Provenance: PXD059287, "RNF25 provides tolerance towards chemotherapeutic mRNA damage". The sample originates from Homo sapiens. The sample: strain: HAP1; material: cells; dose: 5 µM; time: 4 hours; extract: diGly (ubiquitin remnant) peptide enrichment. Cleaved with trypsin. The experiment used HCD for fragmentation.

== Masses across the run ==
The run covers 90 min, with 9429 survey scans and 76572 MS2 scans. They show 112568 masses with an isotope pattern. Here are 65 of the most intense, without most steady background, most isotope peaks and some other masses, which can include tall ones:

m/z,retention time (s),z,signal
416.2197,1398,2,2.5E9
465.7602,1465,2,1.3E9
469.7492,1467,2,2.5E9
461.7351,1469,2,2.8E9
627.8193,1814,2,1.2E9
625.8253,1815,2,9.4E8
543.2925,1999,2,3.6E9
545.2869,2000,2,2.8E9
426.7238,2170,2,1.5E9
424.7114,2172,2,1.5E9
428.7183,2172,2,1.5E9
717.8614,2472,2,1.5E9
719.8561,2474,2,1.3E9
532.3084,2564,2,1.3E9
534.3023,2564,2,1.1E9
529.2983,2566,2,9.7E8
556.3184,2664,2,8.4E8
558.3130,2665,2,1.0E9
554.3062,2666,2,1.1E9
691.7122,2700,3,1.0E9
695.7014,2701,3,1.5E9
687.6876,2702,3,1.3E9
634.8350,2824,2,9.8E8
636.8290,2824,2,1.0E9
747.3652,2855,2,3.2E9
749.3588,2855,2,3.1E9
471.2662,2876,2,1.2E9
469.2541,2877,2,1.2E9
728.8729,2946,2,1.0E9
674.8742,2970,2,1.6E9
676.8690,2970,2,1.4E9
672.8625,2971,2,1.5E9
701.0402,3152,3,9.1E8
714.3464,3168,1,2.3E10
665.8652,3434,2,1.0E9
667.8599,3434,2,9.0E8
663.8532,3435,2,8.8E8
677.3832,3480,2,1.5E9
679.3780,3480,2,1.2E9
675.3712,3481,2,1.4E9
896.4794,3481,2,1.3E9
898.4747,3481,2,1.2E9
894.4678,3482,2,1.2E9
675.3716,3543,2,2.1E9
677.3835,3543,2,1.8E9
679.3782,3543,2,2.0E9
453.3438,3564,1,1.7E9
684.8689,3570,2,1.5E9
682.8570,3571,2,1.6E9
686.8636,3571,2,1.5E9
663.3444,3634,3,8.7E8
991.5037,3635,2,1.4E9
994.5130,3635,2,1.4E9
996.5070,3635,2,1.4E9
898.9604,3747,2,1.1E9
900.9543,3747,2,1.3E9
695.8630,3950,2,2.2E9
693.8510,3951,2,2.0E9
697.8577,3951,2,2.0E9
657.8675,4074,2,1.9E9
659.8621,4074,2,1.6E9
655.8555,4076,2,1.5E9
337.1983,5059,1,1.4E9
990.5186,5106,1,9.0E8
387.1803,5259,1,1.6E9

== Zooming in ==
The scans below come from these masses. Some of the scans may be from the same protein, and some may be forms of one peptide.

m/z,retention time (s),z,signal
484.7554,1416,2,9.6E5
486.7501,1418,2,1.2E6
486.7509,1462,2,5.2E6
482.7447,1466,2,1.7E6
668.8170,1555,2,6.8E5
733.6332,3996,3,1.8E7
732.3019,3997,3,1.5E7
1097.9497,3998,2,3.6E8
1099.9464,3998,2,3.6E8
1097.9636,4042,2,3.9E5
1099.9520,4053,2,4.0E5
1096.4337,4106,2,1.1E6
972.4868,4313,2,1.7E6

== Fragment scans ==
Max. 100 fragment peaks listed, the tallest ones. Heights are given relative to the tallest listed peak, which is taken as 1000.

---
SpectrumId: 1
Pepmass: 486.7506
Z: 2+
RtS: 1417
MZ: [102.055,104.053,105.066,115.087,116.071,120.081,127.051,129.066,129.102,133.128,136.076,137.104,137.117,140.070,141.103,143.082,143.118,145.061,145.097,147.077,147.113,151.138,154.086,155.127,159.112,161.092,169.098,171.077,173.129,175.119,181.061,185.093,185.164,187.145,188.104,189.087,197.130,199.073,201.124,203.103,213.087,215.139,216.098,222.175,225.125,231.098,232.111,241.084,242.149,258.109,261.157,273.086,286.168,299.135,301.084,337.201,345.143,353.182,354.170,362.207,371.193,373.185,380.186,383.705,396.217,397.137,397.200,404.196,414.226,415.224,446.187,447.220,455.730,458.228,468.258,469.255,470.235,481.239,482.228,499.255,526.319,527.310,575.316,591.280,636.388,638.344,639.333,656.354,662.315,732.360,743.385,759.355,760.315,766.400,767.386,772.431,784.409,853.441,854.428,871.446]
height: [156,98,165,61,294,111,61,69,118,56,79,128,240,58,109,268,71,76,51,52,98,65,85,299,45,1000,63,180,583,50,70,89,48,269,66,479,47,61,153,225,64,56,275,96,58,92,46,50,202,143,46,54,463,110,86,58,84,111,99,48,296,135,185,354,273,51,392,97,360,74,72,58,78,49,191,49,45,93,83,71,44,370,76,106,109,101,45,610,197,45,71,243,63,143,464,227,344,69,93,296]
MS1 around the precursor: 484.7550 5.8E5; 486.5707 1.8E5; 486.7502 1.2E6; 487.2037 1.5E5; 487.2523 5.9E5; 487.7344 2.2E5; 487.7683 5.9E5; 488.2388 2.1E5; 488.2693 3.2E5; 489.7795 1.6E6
Hits:
#1 TSQEIQMK[+8.0142]: toss-up, 50%
#2 TSQELQMK[+8.0142]: toss-up, 50%
From: Phosphatidylinositol 3-kinase regulatory subunit beta (PIK3R2, O00459) (or a close relative)
Annotated peaks (best match): 155.127 y1 | 286.168 y2 | 414.226 y3 | 527.310 y4 | 656.354 y5 | 784.409 y6 | 871.446 y7 | 189.087 b2 | 446.187 b4 | 137.117 y1-H2O | 396.217 y3-H2O | 397.200 y3-NH3 | 638.344 y5-H2O | 639.333 y5-NH3 | 766.400 y6-H2O | 767.386 y6-NH3 | 383.705 y6-H2O²⁺ | 853.441 y7-H2O | 854.428 y7-NH3 | 171.077 b2-H2O | 299.135 b3-H2O | 161.092 a2 | 188.104 int(SQ-CO) | 216.098 int(SQ) | 242.149 int(IQ) | 258.109 int(QE) | 345.143 int(SQE) | 353.182 int(QEI-H2O) | 371.193 int(QEI) | 458.228 int(SQEI) | 102.055 imm E | 104.053 imm M

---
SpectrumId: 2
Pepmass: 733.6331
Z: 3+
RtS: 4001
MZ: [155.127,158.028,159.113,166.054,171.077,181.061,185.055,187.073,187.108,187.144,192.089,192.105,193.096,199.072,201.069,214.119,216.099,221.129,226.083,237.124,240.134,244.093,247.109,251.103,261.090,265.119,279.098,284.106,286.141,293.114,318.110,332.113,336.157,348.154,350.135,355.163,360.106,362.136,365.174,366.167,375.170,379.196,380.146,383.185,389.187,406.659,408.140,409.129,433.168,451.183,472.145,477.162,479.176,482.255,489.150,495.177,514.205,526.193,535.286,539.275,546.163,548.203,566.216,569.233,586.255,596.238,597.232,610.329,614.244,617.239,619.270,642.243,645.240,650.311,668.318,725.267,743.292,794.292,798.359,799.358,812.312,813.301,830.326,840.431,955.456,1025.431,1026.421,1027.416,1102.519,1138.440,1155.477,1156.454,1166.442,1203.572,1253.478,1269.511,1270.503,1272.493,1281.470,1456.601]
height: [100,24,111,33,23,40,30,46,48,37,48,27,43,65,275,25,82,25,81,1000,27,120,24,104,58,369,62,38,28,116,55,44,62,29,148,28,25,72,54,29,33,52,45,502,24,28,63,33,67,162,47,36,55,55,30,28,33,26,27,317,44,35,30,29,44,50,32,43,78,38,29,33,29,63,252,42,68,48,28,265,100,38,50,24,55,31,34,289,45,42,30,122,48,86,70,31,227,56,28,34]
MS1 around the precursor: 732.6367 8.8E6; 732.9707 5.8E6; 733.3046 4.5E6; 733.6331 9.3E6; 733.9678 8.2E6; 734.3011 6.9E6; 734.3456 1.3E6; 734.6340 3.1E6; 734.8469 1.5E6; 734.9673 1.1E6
Hits:
#1 TYADYESVNEC[+125.0477]MEGVC[+125.0477]K[+8.0142]: very likely, 90%
From: Enhancer of rudimentary homolog (ERH, P84090)
Annotated peaks: 155.127 y1 | 383.185 y2 | 482.255 y3 | 539.275 y4 | 668.318 y5 | 799.358 y6 | 1027.416 y7 | 1156.454 y8 | 1270.503 y9 | 1456.601 y11 | 265.119 b2 | 336.157 b3 | 451.183 b4 | 614.244 b5 | 743.292 b6 | 830.326 b7 | 365.174 y2-H2O | 650.311 y5-H2O | 1138.440 y8-H2O | 1253.478 y9-NH3 | 247.109 b2-H2O | 596.238 b5-H2O | 812.312 b7-H2O | 1025.431 b9-H2O | 237.124 a2 | 586.255 a5 | 159.113 int(SV-CO) | 187.073 int(AD) | 187.108 int(SV) | 214.119 int(VN) | 216.099 int(NE-CO) | 226.083 int(NE-H2O) | 244.093 int(NE) | 251.103 int(DY-CO) | 261.090 int(ME) | 279.098 int(DY) | 286.141 int(EGV) | 293.114 int(YE) | 318.110 int(MEG) | 332.113 int(C[+125.0477]M-CO) | 350.135 int(YAD) | 360.106 int(C[+125.0477]M) | 362.136 int(YES-H2O) | 380.146 int(YES) | 408.140 int(DYE) | 479.176 int(ADYE) | 489.150 int(EC[+125.0477]M) | 495.177 int(DYES)

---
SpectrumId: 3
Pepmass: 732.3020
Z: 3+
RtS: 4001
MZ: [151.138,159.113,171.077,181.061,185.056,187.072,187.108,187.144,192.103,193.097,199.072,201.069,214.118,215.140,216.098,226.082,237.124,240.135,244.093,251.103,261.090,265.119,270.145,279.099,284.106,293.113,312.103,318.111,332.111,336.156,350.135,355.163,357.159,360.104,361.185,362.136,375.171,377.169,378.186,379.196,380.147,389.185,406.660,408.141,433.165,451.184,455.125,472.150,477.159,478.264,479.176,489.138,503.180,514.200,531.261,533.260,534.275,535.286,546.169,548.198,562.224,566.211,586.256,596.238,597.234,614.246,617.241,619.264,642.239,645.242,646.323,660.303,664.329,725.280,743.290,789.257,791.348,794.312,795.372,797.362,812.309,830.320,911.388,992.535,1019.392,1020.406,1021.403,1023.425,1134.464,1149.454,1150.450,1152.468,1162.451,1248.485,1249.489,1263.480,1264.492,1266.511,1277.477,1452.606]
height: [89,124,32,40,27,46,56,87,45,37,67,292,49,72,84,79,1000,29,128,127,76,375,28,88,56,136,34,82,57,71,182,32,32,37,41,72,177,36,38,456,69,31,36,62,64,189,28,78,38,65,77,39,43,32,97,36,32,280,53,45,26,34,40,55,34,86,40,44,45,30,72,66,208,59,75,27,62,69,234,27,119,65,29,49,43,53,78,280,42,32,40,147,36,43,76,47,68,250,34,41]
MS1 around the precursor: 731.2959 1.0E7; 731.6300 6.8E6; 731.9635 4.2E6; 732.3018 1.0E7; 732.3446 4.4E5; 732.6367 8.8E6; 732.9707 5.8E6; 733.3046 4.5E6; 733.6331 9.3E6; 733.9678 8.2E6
Against scan 2, the neutral mass is about 3.99 Da lighter. Recurring here: scan 2's b2, b3, b4, b5, b6 and b7. Shifted by that mass: that scan's y1 to 151.138, y2 to 379.196, y3 to 478.264, y4 to 535.286, y5 to 664.329.
Hits:
#1 TYADYESVNEC[+125.0477]MEGVC[+125.0477]K[+4.0251]: very likely, 90%
From: Enhancer of rudimentary homolog (ERH, P84090)
Annotated peaks: 151.138 y1 | 379.196 y2 | 478.264 y3 | 535.286 y4 | 664.329 y5 | 795.372 y6 | 1023.425 y7 | 1152.468 y8 | 1266.511 y9 | 1452.606 y11 | 265.119 b2 | 336.156 b3 | 451.184 b4 | 614.246 b5 | 743.290 b6 | 830.320 b7 | 361.185 y2-H2O | 646.323 y5-H2O | 389.185 y6-H2O²⁺ | 1134.464 y8-H2O | 1249.489 y9-NH3 | 596.238 b5-H2O | 725.280 b6-H2O | 812.309 b7-H2O | 911.388 b8-H2O | 237.124 a2 | 586.256 a5 | 159.113 int(SV-CO) | 187.072 int(AD) | 187.108 int(SV) | 214.118 int(VN) | 216.098 int(NE-CO) | 226.082 int(NE-H2O) | 244.093 int(NE) | 251.103 int(DY-CO) | 261.090 int(ME) | 279.099 int(DY) | 293.113 int(YE) | 318.111 int(MEG) | 332.111 int(C[+125.0477]M-CO) | 350.135 int(YAD) | 360.104 int(C[+125.0477]M) | 362.136 int(YES-H2O) | 380.147 int(YES) | 408.141 int(DYE) | 472.150 int(NEC[+125.0477]) | 479.176 int(ADYE) | 514.200 int(EGVC[+125.0477]) | 546.169 int(C[+125.0477]MEG)

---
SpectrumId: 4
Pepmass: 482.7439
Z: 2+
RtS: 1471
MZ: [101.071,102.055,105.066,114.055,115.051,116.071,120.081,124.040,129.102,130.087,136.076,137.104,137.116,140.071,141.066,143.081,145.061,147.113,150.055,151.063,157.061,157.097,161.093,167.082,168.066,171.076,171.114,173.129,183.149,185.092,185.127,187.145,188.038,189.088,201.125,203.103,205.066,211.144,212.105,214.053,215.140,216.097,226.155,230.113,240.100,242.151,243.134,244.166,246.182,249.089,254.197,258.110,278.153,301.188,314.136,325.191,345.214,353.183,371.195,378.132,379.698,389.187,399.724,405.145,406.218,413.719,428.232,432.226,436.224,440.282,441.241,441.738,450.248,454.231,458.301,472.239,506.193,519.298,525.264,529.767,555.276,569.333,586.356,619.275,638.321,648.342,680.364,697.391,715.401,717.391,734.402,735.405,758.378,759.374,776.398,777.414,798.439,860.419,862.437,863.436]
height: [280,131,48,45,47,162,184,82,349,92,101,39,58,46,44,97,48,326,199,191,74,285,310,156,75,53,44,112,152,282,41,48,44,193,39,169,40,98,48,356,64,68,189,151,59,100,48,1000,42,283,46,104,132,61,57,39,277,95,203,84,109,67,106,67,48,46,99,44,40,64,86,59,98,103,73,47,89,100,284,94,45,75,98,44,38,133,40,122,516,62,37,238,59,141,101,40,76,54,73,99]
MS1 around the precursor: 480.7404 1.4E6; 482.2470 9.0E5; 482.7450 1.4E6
Hits:
#1 TSQELQMK: likely, 75%
#2 TSQEIQMK: long shot, 20%
From: Phosphatidylinositol 3-kinase regulatory subunit beta (PIK3R2, O00459) (or a close relative)
Annotated peaks (best match): 147.113 y1 | 278.153 y2 | 406.218 y3 | 519.298 y4 | 648.342 y5 | 776.398 y6 | 863.436 y7 | 432.226 y7²⁺ | 189.088 b2 | 129.102 y1-H2O | 130.087 y1-NH3 | 389.187 y3-NH3 | 758.378 y6-H2O | 759.374 y6-NH3 | 379.698 y6-H2O²⁺ | 171.076 b2-H2O | 161.093 a2 | 101.071 imm Q | 102.055 imm E

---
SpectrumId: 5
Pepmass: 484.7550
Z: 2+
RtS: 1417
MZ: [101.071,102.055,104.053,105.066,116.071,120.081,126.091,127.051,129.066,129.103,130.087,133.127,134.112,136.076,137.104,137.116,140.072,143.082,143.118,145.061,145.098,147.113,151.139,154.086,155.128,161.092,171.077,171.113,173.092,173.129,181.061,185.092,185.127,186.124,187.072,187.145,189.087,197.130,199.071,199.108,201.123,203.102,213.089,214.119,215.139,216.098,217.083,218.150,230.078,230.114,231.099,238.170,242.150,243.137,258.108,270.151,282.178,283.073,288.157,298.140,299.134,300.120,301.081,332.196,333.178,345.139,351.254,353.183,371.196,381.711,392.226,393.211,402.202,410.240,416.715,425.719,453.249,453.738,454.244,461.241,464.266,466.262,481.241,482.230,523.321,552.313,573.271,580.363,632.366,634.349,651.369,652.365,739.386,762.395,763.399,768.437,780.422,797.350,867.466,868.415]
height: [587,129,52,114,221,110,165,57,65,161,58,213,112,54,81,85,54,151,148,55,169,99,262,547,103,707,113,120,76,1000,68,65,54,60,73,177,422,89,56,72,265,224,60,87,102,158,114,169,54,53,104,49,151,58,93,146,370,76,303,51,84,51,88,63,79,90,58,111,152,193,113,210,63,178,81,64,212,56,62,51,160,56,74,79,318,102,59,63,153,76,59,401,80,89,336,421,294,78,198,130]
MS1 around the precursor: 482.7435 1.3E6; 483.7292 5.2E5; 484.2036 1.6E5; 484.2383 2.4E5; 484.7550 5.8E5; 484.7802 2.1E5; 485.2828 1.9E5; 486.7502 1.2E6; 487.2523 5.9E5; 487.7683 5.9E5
Hits:
#1 TSQEIQMK[+4.0251]: toss-up, 50%
#2 TSQELQMK[+4.0251]: toss-up, 50%
From: Phosphatidylinositol 3-kinase regulatory subunit beta (PIK3R2, O00459) (or a close relative)
Annotated peaks (best match): 151.139 y1 | 282.178 y2 | 410.240 y3 | 523.321 y4 | 652.365 y5 | 780.422 y6 | 867.466 y7 | 189.087 b2 | 133.127 y1-H2O | 134.112 y1-NH3 | 392.226 y3-H2O | 393.211 y3-NH3 | 634.349 y5-H2O | 763.399 y6-NH3 | 381.711 y6-H2O²⁺ | 425.719 y7-NH3²⁺ | 171.077 b2-H2O | 299.134 b3-H2O | 300.120 b3-NH3 | 161.092 a2 | 345.139 int(SQE) | 353.183 int(QEI-H2O) | 371.196 int(QEI) | 101.071 imm Q | 102.055 imm E | 104.053 imm M

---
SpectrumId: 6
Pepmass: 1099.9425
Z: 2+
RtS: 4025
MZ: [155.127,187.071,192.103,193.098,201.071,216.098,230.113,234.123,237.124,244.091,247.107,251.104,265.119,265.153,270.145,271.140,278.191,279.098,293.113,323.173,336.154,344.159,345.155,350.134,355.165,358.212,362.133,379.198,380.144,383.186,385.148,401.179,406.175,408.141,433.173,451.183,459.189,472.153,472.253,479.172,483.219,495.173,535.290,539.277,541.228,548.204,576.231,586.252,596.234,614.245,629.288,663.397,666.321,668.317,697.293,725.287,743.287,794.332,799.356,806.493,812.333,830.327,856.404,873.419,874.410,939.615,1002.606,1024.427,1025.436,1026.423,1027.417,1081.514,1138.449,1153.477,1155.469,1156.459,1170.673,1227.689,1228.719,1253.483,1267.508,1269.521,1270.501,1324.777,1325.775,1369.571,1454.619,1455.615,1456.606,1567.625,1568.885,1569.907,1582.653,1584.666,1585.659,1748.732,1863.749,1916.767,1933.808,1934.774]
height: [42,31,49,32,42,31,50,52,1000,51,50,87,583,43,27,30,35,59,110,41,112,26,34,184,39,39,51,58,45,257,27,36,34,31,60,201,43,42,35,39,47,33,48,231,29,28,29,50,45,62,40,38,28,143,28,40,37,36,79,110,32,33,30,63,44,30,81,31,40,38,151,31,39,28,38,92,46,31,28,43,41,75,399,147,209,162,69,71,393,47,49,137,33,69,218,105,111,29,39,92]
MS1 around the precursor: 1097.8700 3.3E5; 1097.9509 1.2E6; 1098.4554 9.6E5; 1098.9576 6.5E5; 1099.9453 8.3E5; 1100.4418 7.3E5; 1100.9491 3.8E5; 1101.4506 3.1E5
The same neutral mass as scan 2, at another charge and at about the same time. Recurring here: scan 2's y2, y4, y5, y6, y7, y8, y9 and y11.
Hits:
#1 TYADYESVNEC[+125.0477]MEGVC[+125.0477]K[+8.0142]: very likely, 90%
From: Enhancer of rudimentary homolog (ERH, P84090)
Annotated peaks: 155.127 y1 | 383.186 y2 | 539.277 y4 | 668.317 y5 | 799.356 y6 | 1027.417 y7 | 1156.459 y8 | 1270.501 y9 | 1369.571 y10 | 1456.606 y11 | 1585.659 y12 | 1748.732 y13 | 1863.749 y14 | 1934.774 y15 | 265.119 b2 | 336.154 b3 | 451.183 b4 | 614.245 b5 | 743.287 b6 | 830.327 b7 | 1138.449 y8-H2O | 1253.483 y9-NH3 | 1567.625 y12-H2O | 1916.767 y15-H2O | 247.107 b2-H2O | 433.173 b4-H2O | 596.234 b5-H2O | 725.287 b6-H2O | 1025.436 b9-H2O | 237.124 a2 | 586.252 a5 | 187.071 int(AD) | 216.098 int(NE-CO) | 244.091 int(NE) | 251.104 int(DY-CO) | 279.098 int(DY) | 293.113 int(YE) | 350.134 int(YAD) | 362.133 int(YES-H2O) | 380.144 int(YES) | 408.141 int(DYE) | 472.153 int(NEC[+125.0477]) | 495.173 int(DYES)

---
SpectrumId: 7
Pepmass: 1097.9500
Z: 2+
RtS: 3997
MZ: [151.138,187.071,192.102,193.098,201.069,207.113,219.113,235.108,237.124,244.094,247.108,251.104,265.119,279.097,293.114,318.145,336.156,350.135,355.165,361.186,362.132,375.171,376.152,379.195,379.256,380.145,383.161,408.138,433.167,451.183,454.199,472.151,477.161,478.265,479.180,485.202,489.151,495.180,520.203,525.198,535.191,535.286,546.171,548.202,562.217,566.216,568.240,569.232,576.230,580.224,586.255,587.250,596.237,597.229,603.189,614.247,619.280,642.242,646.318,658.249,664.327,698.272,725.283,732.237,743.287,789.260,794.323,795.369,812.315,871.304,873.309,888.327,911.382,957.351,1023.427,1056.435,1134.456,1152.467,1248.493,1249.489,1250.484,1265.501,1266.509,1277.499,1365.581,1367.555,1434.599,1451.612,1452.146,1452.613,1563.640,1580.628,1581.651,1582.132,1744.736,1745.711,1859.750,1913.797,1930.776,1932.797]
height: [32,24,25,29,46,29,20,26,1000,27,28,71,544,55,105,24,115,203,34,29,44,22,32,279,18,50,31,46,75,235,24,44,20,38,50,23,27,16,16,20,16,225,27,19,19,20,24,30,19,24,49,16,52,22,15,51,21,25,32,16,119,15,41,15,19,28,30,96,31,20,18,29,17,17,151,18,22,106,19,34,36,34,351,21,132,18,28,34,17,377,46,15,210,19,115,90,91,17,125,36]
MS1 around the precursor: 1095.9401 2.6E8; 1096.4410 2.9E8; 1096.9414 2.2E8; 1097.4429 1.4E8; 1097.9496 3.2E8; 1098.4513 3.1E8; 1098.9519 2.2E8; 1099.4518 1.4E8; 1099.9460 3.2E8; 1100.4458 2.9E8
The same neutral mass as scan 3, in a different charge state and at about the same time. The peaks in common include that scan's y3, y4, y5, y6, y7, y8, y9 and y11.
Hits:
#1 TYADYESVNEC[+125.0477]MEGVC[+125.0477]K[+4.0251]: very likely, 90%
From: Enhancer of rudimentary homolog (ERH, P84090)
Annotated peaks: 151.138 y1 | 379.195 y2 | 478.265 y3 | 535.286 y4 | 664.327 y5 | 795.369 y6 | 1023.427 y7 | 1152.467 y8 | 1266.509 y9 | 1365.581 y10 | 1452.613 y11 | 1581.651 y12 | 1859.750 y14 | 1930.776 y15 | 265.119 b2 | 336.156 b3 | 451.183 b4 | 614.247 b5 | 743.287 b6 | 361.186 y2-H2O | 646.318 y5-H2O | 1134.456 y8-H2O | 1248.493 y9-H2O | 1249.489 y9-NH3 | 1434.599 y11-H2O | 1563.640 y12-H2O | 247.108 b2-H2O | 318.145 b3-H2O | 596.237 b5-H2O | 725.283 b6-H2O | 812.315 b7-H2O | 911.382 b8-H2O | 237.124 a2 | 586.255 a5 | 187.071 int(AD) | 207.113 int(YA-CO) | 235.108 int(YA) | 244.094 int(NE) | 251.104 int(DY-CO) | 279.097 int(DY) | 293.114 int(YE) | 350.135 int(YAD) | 362.132 int(YES-H2O) | 380.145 int(YES) | 408.138 int(DYE) | 472.151 int(NEC[+125.0477]) | 479.180 int(ADYE) | 489.151 int(EC[+125.0477]M) | 546.171 int(C[+125.0477]MEG) | 603.189 int(NEC[+125.0477]M) | 1250.484 y9-NH3+i

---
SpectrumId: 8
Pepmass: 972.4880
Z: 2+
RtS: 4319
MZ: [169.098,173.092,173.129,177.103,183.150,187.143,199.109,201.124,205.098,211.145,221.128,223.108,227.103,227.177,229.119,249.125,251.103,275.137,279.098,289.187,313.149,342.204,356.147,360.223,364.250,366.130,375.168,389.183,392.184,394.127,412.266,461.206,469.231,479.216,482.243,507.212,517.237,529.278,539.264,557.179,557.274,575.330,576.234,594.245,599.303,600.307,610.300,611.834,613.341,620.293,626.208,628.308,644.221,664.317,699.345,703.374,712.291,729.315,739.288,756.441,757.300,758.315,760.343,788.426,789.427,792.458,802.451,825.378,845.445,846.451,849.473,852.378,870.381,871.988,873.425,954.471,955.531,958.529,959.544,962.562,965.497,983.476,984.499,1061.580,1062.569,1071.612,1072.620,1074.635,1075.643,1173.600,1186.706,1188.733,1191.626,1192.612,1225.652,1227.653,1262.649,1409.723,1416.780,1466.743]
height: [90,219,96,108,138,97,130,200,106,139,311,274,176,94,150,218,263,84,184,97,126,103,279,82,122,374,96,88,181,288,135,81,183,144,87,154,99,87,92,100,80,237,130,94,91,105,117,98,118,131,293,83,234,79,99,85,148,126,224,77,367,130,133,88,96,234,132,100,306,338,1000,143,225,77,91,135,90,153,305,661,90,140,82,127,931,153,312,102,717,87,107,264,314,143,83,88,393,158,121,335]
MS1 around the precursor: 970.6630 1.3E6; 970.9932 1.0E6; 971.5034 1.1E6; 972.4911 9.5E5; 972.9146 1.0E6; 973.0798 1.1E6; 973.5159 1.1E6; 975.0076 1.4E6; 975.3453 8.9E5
Hits:
#1 TATGFGFAEPYNLYGSLK[+8.0142]: near certain, 99%
From: Phosphatidylinositol 3-kinase regulatory subunit beta (PIK3R2, O00459)
Annotated peaks: 412.266 y4 | 575.330 y5 | 802.451 y7 | 1062.569 y9 | 1191.626 y10 | 1262.649 y11 | 1409.723 y12 | 1466.743 y13 | 173.092 b2 | 1173.600 y10-H2O | 313.149 b4-H2O | 517.237 b6-H2O | 664.317 b7-H2O

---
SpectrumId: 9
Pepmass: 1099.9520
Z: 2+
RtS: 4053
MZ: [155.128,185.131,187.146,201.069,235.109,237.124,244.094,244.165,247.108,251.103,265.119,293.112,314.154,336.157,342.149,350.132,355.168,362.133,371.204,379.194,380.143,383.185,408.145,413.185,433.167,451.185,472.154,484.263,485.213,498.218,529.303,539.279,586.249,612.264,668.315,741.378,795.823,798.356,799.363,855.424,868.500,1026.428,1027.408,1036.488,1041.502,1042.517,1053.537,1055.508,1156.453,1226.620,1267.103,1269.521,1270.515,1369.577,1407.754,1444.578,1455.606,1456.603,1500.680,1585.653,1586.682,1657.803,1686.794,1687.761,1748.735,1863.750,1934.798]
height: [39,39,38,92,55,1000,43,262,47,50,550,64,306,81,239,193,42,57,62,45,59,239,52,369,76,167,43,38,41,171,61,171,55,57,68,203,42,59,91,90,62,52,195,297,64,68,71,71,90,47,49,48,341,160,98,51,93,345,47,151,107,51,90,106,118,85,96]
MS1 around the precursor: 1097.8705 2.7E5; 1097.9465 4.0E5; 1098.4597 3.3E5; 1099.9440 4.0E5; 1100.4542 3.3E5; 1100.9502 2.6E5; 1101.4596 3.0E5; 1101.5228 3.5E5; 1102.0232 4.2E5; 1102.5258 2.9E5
Same neutral mass as scan 2, in a different charge state. Recurring here: scan 2's y2, y4, y5, y6, y7, y8, y9 and y11.
Hits:
#1 TYADYESVNEC[+125.0477]MEGVC[+125.0477]K[+8.0142]: very likely, 90%
From: Enhancer of rudimentary homolog (ERH, P84090)
Annotated peaks: 155.128 y1 | 383.185 y2 | 539.279 y4 | 668.315 y5 | 799.363 y6 | 1027.408 y7 | 1156.453 y8 | 1270.515 y9 | 1369.577 y10 | 1456.603 y11 | 1585.653 y12 | 1748.735 y13 | 1863.750 y14 | 1934.798 y15 | 265.119 b2 | 336.157 b3 | 451.185 b4 | 247.108 b2-H2O | 433.167 b4-H2O | 1026.428 b9-NH3 | 237.124 a2 | 235.109 int(YA) | 244.094 int(NE) | 293.112 int(YE) | 408.145 int(DYE) | 472.154 int(NEC[+125.0477])

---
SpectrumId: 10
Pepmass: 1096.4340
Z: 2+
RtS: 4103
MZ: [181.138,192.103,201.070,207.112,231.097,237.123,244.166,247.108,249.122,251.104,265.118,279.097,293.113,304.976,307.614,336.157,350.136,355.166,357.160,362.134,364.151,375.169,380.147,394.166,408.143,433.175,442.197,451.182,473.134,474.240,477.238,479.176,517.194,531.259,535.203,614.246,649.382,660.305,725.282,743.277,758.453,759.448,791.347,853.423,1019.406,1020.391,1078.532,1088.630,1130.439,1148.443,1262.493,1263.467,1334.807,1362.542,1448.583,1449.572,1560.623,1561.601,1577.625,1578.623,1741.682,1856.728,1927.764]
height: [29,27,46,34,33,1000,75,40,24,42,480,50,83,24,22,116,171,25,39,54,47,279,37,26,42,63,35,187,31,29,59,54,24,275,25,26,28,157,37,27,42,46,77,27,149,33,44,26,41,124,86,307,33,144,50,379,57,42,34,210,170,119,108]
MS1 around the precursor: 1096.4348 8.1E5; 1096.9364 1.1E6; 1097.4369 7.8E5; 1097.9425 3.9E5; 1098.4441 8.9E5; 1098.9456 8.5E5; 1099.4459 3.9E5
Against scan 3, the neutral mass is about 3.03 Da lighter. Recurring here: that scan's b2, b3, b4, b5 and b6. Moved by the same mass: that scan's y9 to 1263.467, y11 to 1449.572.
Hits:
#1 TYADYESVN[+0.9840]EC[+125.0477]MEGVC[+125.0477]K: very likely, 90%
From: Enhancer of rudimentary homolog (ERH, P84090)
Annotated peaks: 375.169 y2 | 474.240 y3 | 531.259 y4 | 660.305 y5 | 791.347 y6 | 1019.406 y7 | 1148.443 y8 | 1263.467 y9 | 1362.542 y10 | 1449.572 y11 | 725.282 y11²⁺ | 1578.623 y12 | 1741.682 y13 | 1856.728 y14 | 1927.764 y15 | 265.118 b2 | 336.157 b3 | 451.182 b4 | 614.246 b5 | 743.277 b6 | 357.160 y2-H2O | 1130.439 y8-H2O | 1560.623 y12-H2O | 1561.601 y12-NH3 | 247.108 b2-H2O | 433.175 b4-H2O | 237.123 a2 | 251.104 int(DY-CO) | 279.097 int(DY) | 293.113 int(YE) | 350.136 int(YAD) | 362.134 int(YES-H2O) | 380.147 int(YES) | 408.143 int(DYE) | 473.134 int(N[+0.9840]EC[+125.0477]) | 479.176 int(ADYE)

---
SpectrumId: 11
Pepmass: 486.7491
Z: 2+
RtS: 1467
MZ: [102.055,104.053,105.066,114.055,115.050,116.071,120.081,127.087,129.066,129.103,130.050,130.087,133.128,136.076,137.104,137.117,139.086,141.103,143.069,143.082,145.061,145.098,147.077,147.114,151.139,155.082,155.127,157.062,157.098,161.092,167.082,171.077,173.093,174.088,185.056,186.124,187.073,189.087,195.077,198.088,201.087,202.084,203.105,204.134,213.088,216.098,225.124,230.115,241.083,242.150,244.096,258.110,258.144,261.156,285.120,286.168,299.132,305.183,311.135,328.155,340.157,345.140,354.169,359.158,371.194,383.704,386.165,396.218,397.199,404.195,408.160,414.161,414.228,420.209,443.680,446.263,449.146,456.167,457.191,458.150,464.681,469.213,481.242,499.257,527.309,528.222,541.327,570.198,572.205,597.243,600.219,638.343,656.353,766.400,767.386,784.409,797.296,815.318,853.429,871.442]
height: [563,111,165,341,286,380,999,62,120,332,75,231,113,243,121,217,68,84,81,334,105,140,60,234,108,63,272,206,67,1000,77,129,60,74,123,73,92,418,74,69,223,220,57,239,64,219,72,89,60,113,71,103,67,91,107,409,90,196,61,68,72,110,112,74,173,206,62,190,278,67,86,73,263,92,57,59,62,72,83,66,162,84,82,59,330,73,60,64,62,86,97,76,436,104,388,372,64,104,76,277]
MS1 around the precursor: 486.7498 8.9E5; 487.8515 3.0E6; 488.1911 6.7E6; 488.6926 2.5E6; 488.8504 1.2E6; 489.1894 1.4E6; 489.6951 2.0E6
Hits:
#1 TSQEIQMK[+8.0142]: toss-up, 50%
#2 TSQELQMK[+8.0142]: toss-up, 50%
From: Phosphatidylinositol 3-kinase regulatory subunit beta (PIK3R2, O00459) (or a close relative)
Annotated peaks (best match): 155.127 y1 | 286.168 y2 | 414.228 y3 | 527.309 y4 | 656.353 y5 | 784.409 y6 | 871.442 y7 | 189.087 b2 | 137.117 y1-H2O | 396.218 y3-H2O | 397.199 y3-NH3 | 638.343 y5-H2O | 766.400 y6-H2O | 767.386 y6-NH3 | 383.704 y6-H2O²⁺ | 853.429 y7-H2O | 171.077 b2-H2O | 299.132 b3-H2O | 161.092 a2 | 345.140 int(SQE) | 371.194 int(QEI) | 102.055 imm E | 104.053 imm M

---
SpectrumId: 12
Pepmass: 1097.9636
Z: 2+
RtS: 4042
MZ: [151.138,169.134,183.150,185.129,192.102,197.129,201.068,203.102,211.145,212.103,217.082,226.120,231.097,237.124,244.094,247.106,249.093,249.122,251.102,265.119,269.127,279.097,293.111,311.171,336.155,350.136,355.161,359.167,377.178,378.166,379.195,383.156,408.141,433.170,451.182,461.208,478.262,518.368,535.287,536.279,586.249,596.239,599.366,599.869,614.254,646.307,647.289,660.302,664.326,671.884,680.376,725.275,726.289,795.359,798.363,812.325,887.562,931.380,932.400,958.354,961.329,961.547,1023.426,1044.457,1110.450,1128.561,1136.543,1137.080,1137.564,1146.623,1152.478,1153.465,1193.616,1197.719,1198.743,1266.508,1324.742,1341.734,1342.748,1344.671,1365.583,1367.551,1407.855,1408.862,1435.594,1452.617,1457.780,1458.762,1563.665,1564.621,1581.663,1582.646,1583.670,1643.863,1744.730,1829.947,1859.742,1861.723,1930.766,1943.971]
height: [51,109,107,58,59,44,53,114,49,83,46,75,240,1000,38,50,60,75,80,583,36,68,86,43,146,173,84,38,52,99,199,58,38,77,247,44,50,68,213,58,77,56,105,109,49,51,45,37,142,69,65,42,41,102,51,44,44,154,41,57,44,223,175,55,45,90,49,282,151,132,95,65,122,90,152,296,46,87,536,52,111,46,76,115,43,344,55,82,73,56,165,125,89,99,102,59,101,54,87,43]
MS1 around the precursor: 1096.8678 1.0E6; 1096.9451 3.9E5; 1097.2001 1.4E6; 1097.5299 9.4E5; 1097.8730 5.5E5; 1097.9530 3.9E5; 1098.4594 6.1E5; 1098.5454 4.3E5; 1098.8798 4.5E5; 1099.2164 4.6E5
Same precursor as scan 7. Recurring here: that scan's y7, y8, y9, y10, y11, y12, y14 and y15.
Hits:
#1 TYADYESVNEC[+125.0477]MEGVC[+125.0477]K[+4.0251]: very likely, 90%
From: Enhancer of rudimentary homolog (ERH, P84090)
Annotated peaks: 151.138 y1 | 379.195 y2 | 478.262 y3 | 535.287 y4 | 664.326 y5 | 795.359 y6 | 1023.426 y7 | 1152.478 y8 | 1266.508 y9 | 1365.583 y10 | 1452.617 y11 | 1581.663 y12 | 1744.730 y13 | 1859.742 y14 | 1930.766 y15 | 265.119 b2 | 336.155 b3 | 451.182 b4 | 614.254 b5 | 646.307 y5-H2O | 647.289 y5-NH3 | 1435.594 y11-NH3 | 1563.665 y12-H2O | 1564.621 y12-NH3 | 247.106 b2-H2O | 433.170 b4-H2O | 596.239 b5-H2O | 725.275 b6-H2O | 812.325 b7-H2O | 237.124 a2 | 586.249 a5 | 217.082 int(ES) | 244.094 int(NE) | 251.102 int(DY-CO) | 279.097 int(DY) | 350.136 int(YAD) | 408.141 int(DYE)

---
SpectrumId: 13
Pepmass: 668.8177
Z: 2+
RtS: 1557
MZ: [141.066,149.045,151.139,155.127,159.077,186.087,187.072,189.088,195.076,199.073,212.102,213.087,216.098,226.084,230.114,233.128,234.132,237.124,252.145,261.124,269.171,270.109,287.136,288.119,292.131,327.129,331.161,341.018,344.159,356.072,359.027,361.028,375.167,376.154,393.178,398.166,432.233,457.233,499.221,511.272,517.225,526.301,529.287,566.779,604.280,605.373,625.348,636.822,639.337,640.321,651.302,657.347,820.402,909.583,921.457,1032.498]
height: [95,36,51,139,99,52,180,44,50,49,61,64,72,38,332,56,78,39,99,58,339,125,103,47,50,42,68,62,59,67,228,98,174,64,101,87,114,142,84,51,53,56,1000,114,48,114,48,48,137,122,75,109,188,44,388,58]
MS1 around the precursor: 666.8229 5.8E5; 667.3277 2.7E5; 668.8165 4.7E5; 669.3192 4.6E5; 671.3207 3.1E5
Hits:
#1 ADTQTYQPYNK[+8.0142]: near certain, 99%
From: Enhancer of rudimentary homolog (ERH, P84090)
Annotated peaks: 155.127 y1 | 269.171 y2 | 432.233 y3 | 529.287 y4 | 657.347 y5 | 820.402 y6 | 921.457 y7 | 187.072 b2 | 288.119 b3 | 517.225 b5 | 252.145 y2-NH3 | 640.321 y5-NH3 | 1032.498 y8-NH3 | 566.779 y9-H2O²⁺ | 270.109 b3-H2O | 398.166 b4-H2O | 499.221 b5-H2O | 159.077 a2 | 212.102 int(TQ-H2O) | 230.114 int(TQ) | 233.128 int(PY-CO) | 261.124 int(PY) | 292.131 int(YQ) | 331.161 int(TQT) | 375.167 int(PYN) | 393.178 int(QTY)

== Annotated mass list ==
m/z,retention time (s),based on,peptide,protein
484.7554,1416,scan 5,TSQEIQMK[+4.0251] (I or L uncertain),PIK3R2 (or a close relative)
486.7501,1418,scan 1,TSQEIQMK[+8.0142] (I or L uncertain),PIK3R2 (or a close relative)
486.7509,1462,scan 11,TSQEIQMK[+8.0142] (I or L uncertain),PIK3R2 (or a close relative)
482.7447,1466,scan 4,TSQELQMK (I or L uncertain),PIK3R2 (or a close relative)
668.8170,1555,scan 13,ADTQTYQPYNK[+8.0142],ERH
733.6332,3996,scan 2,TYADYESVNEC[+125.0477]MEGVC[+125.0477]K[+8.0142],ERH
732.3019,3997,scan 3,TYADYESVNEC[+125.0477]MEGVC[+125.0477]K[+4.0251],ERH
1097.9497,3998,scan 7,TYADYESVNEC[+125.0477]MEGVC[+125.0477]K[+4.0251],ERH
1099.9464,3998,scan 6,TYADYESVNEC[+125.0477]MEGVC[+125.0477]K[+8.0142],ERH
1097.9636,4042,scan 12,TYADYESVNEC[+125.0477]MEGVC[+125.0477]K[+4.0251],ERH
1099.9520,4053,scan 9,TYADYESVNEC[+125.0477]MEGVC[+125.0477]K[+8.0142],ERH
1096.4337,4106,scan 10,TYADYESVN[+0.9840]EC[+125.0477]MEGVC[+125.0477]K,ERH
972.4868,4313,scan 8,TATGFGFAEPYNLYGSLK[+8.0142],PIK3R2

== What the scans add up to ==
- Scans 1, 4, 5, 8 and 11: 3 peptides of Phosphatidylinositol 3-kinase regulatory subunit beta (PIK3R2, O00459). These scans cover residues 470-477 and 673-690 of its 728 residues. 2 of the peptides could also come from a close relative.
- Scans 2, 3, 6, 7, 9, 10, 12 and 13: 2 peptides of Enhancer of rudimentary homolog (ERH, P84090). These scans cover residues 18-34 and 74-84 of its 104 residues.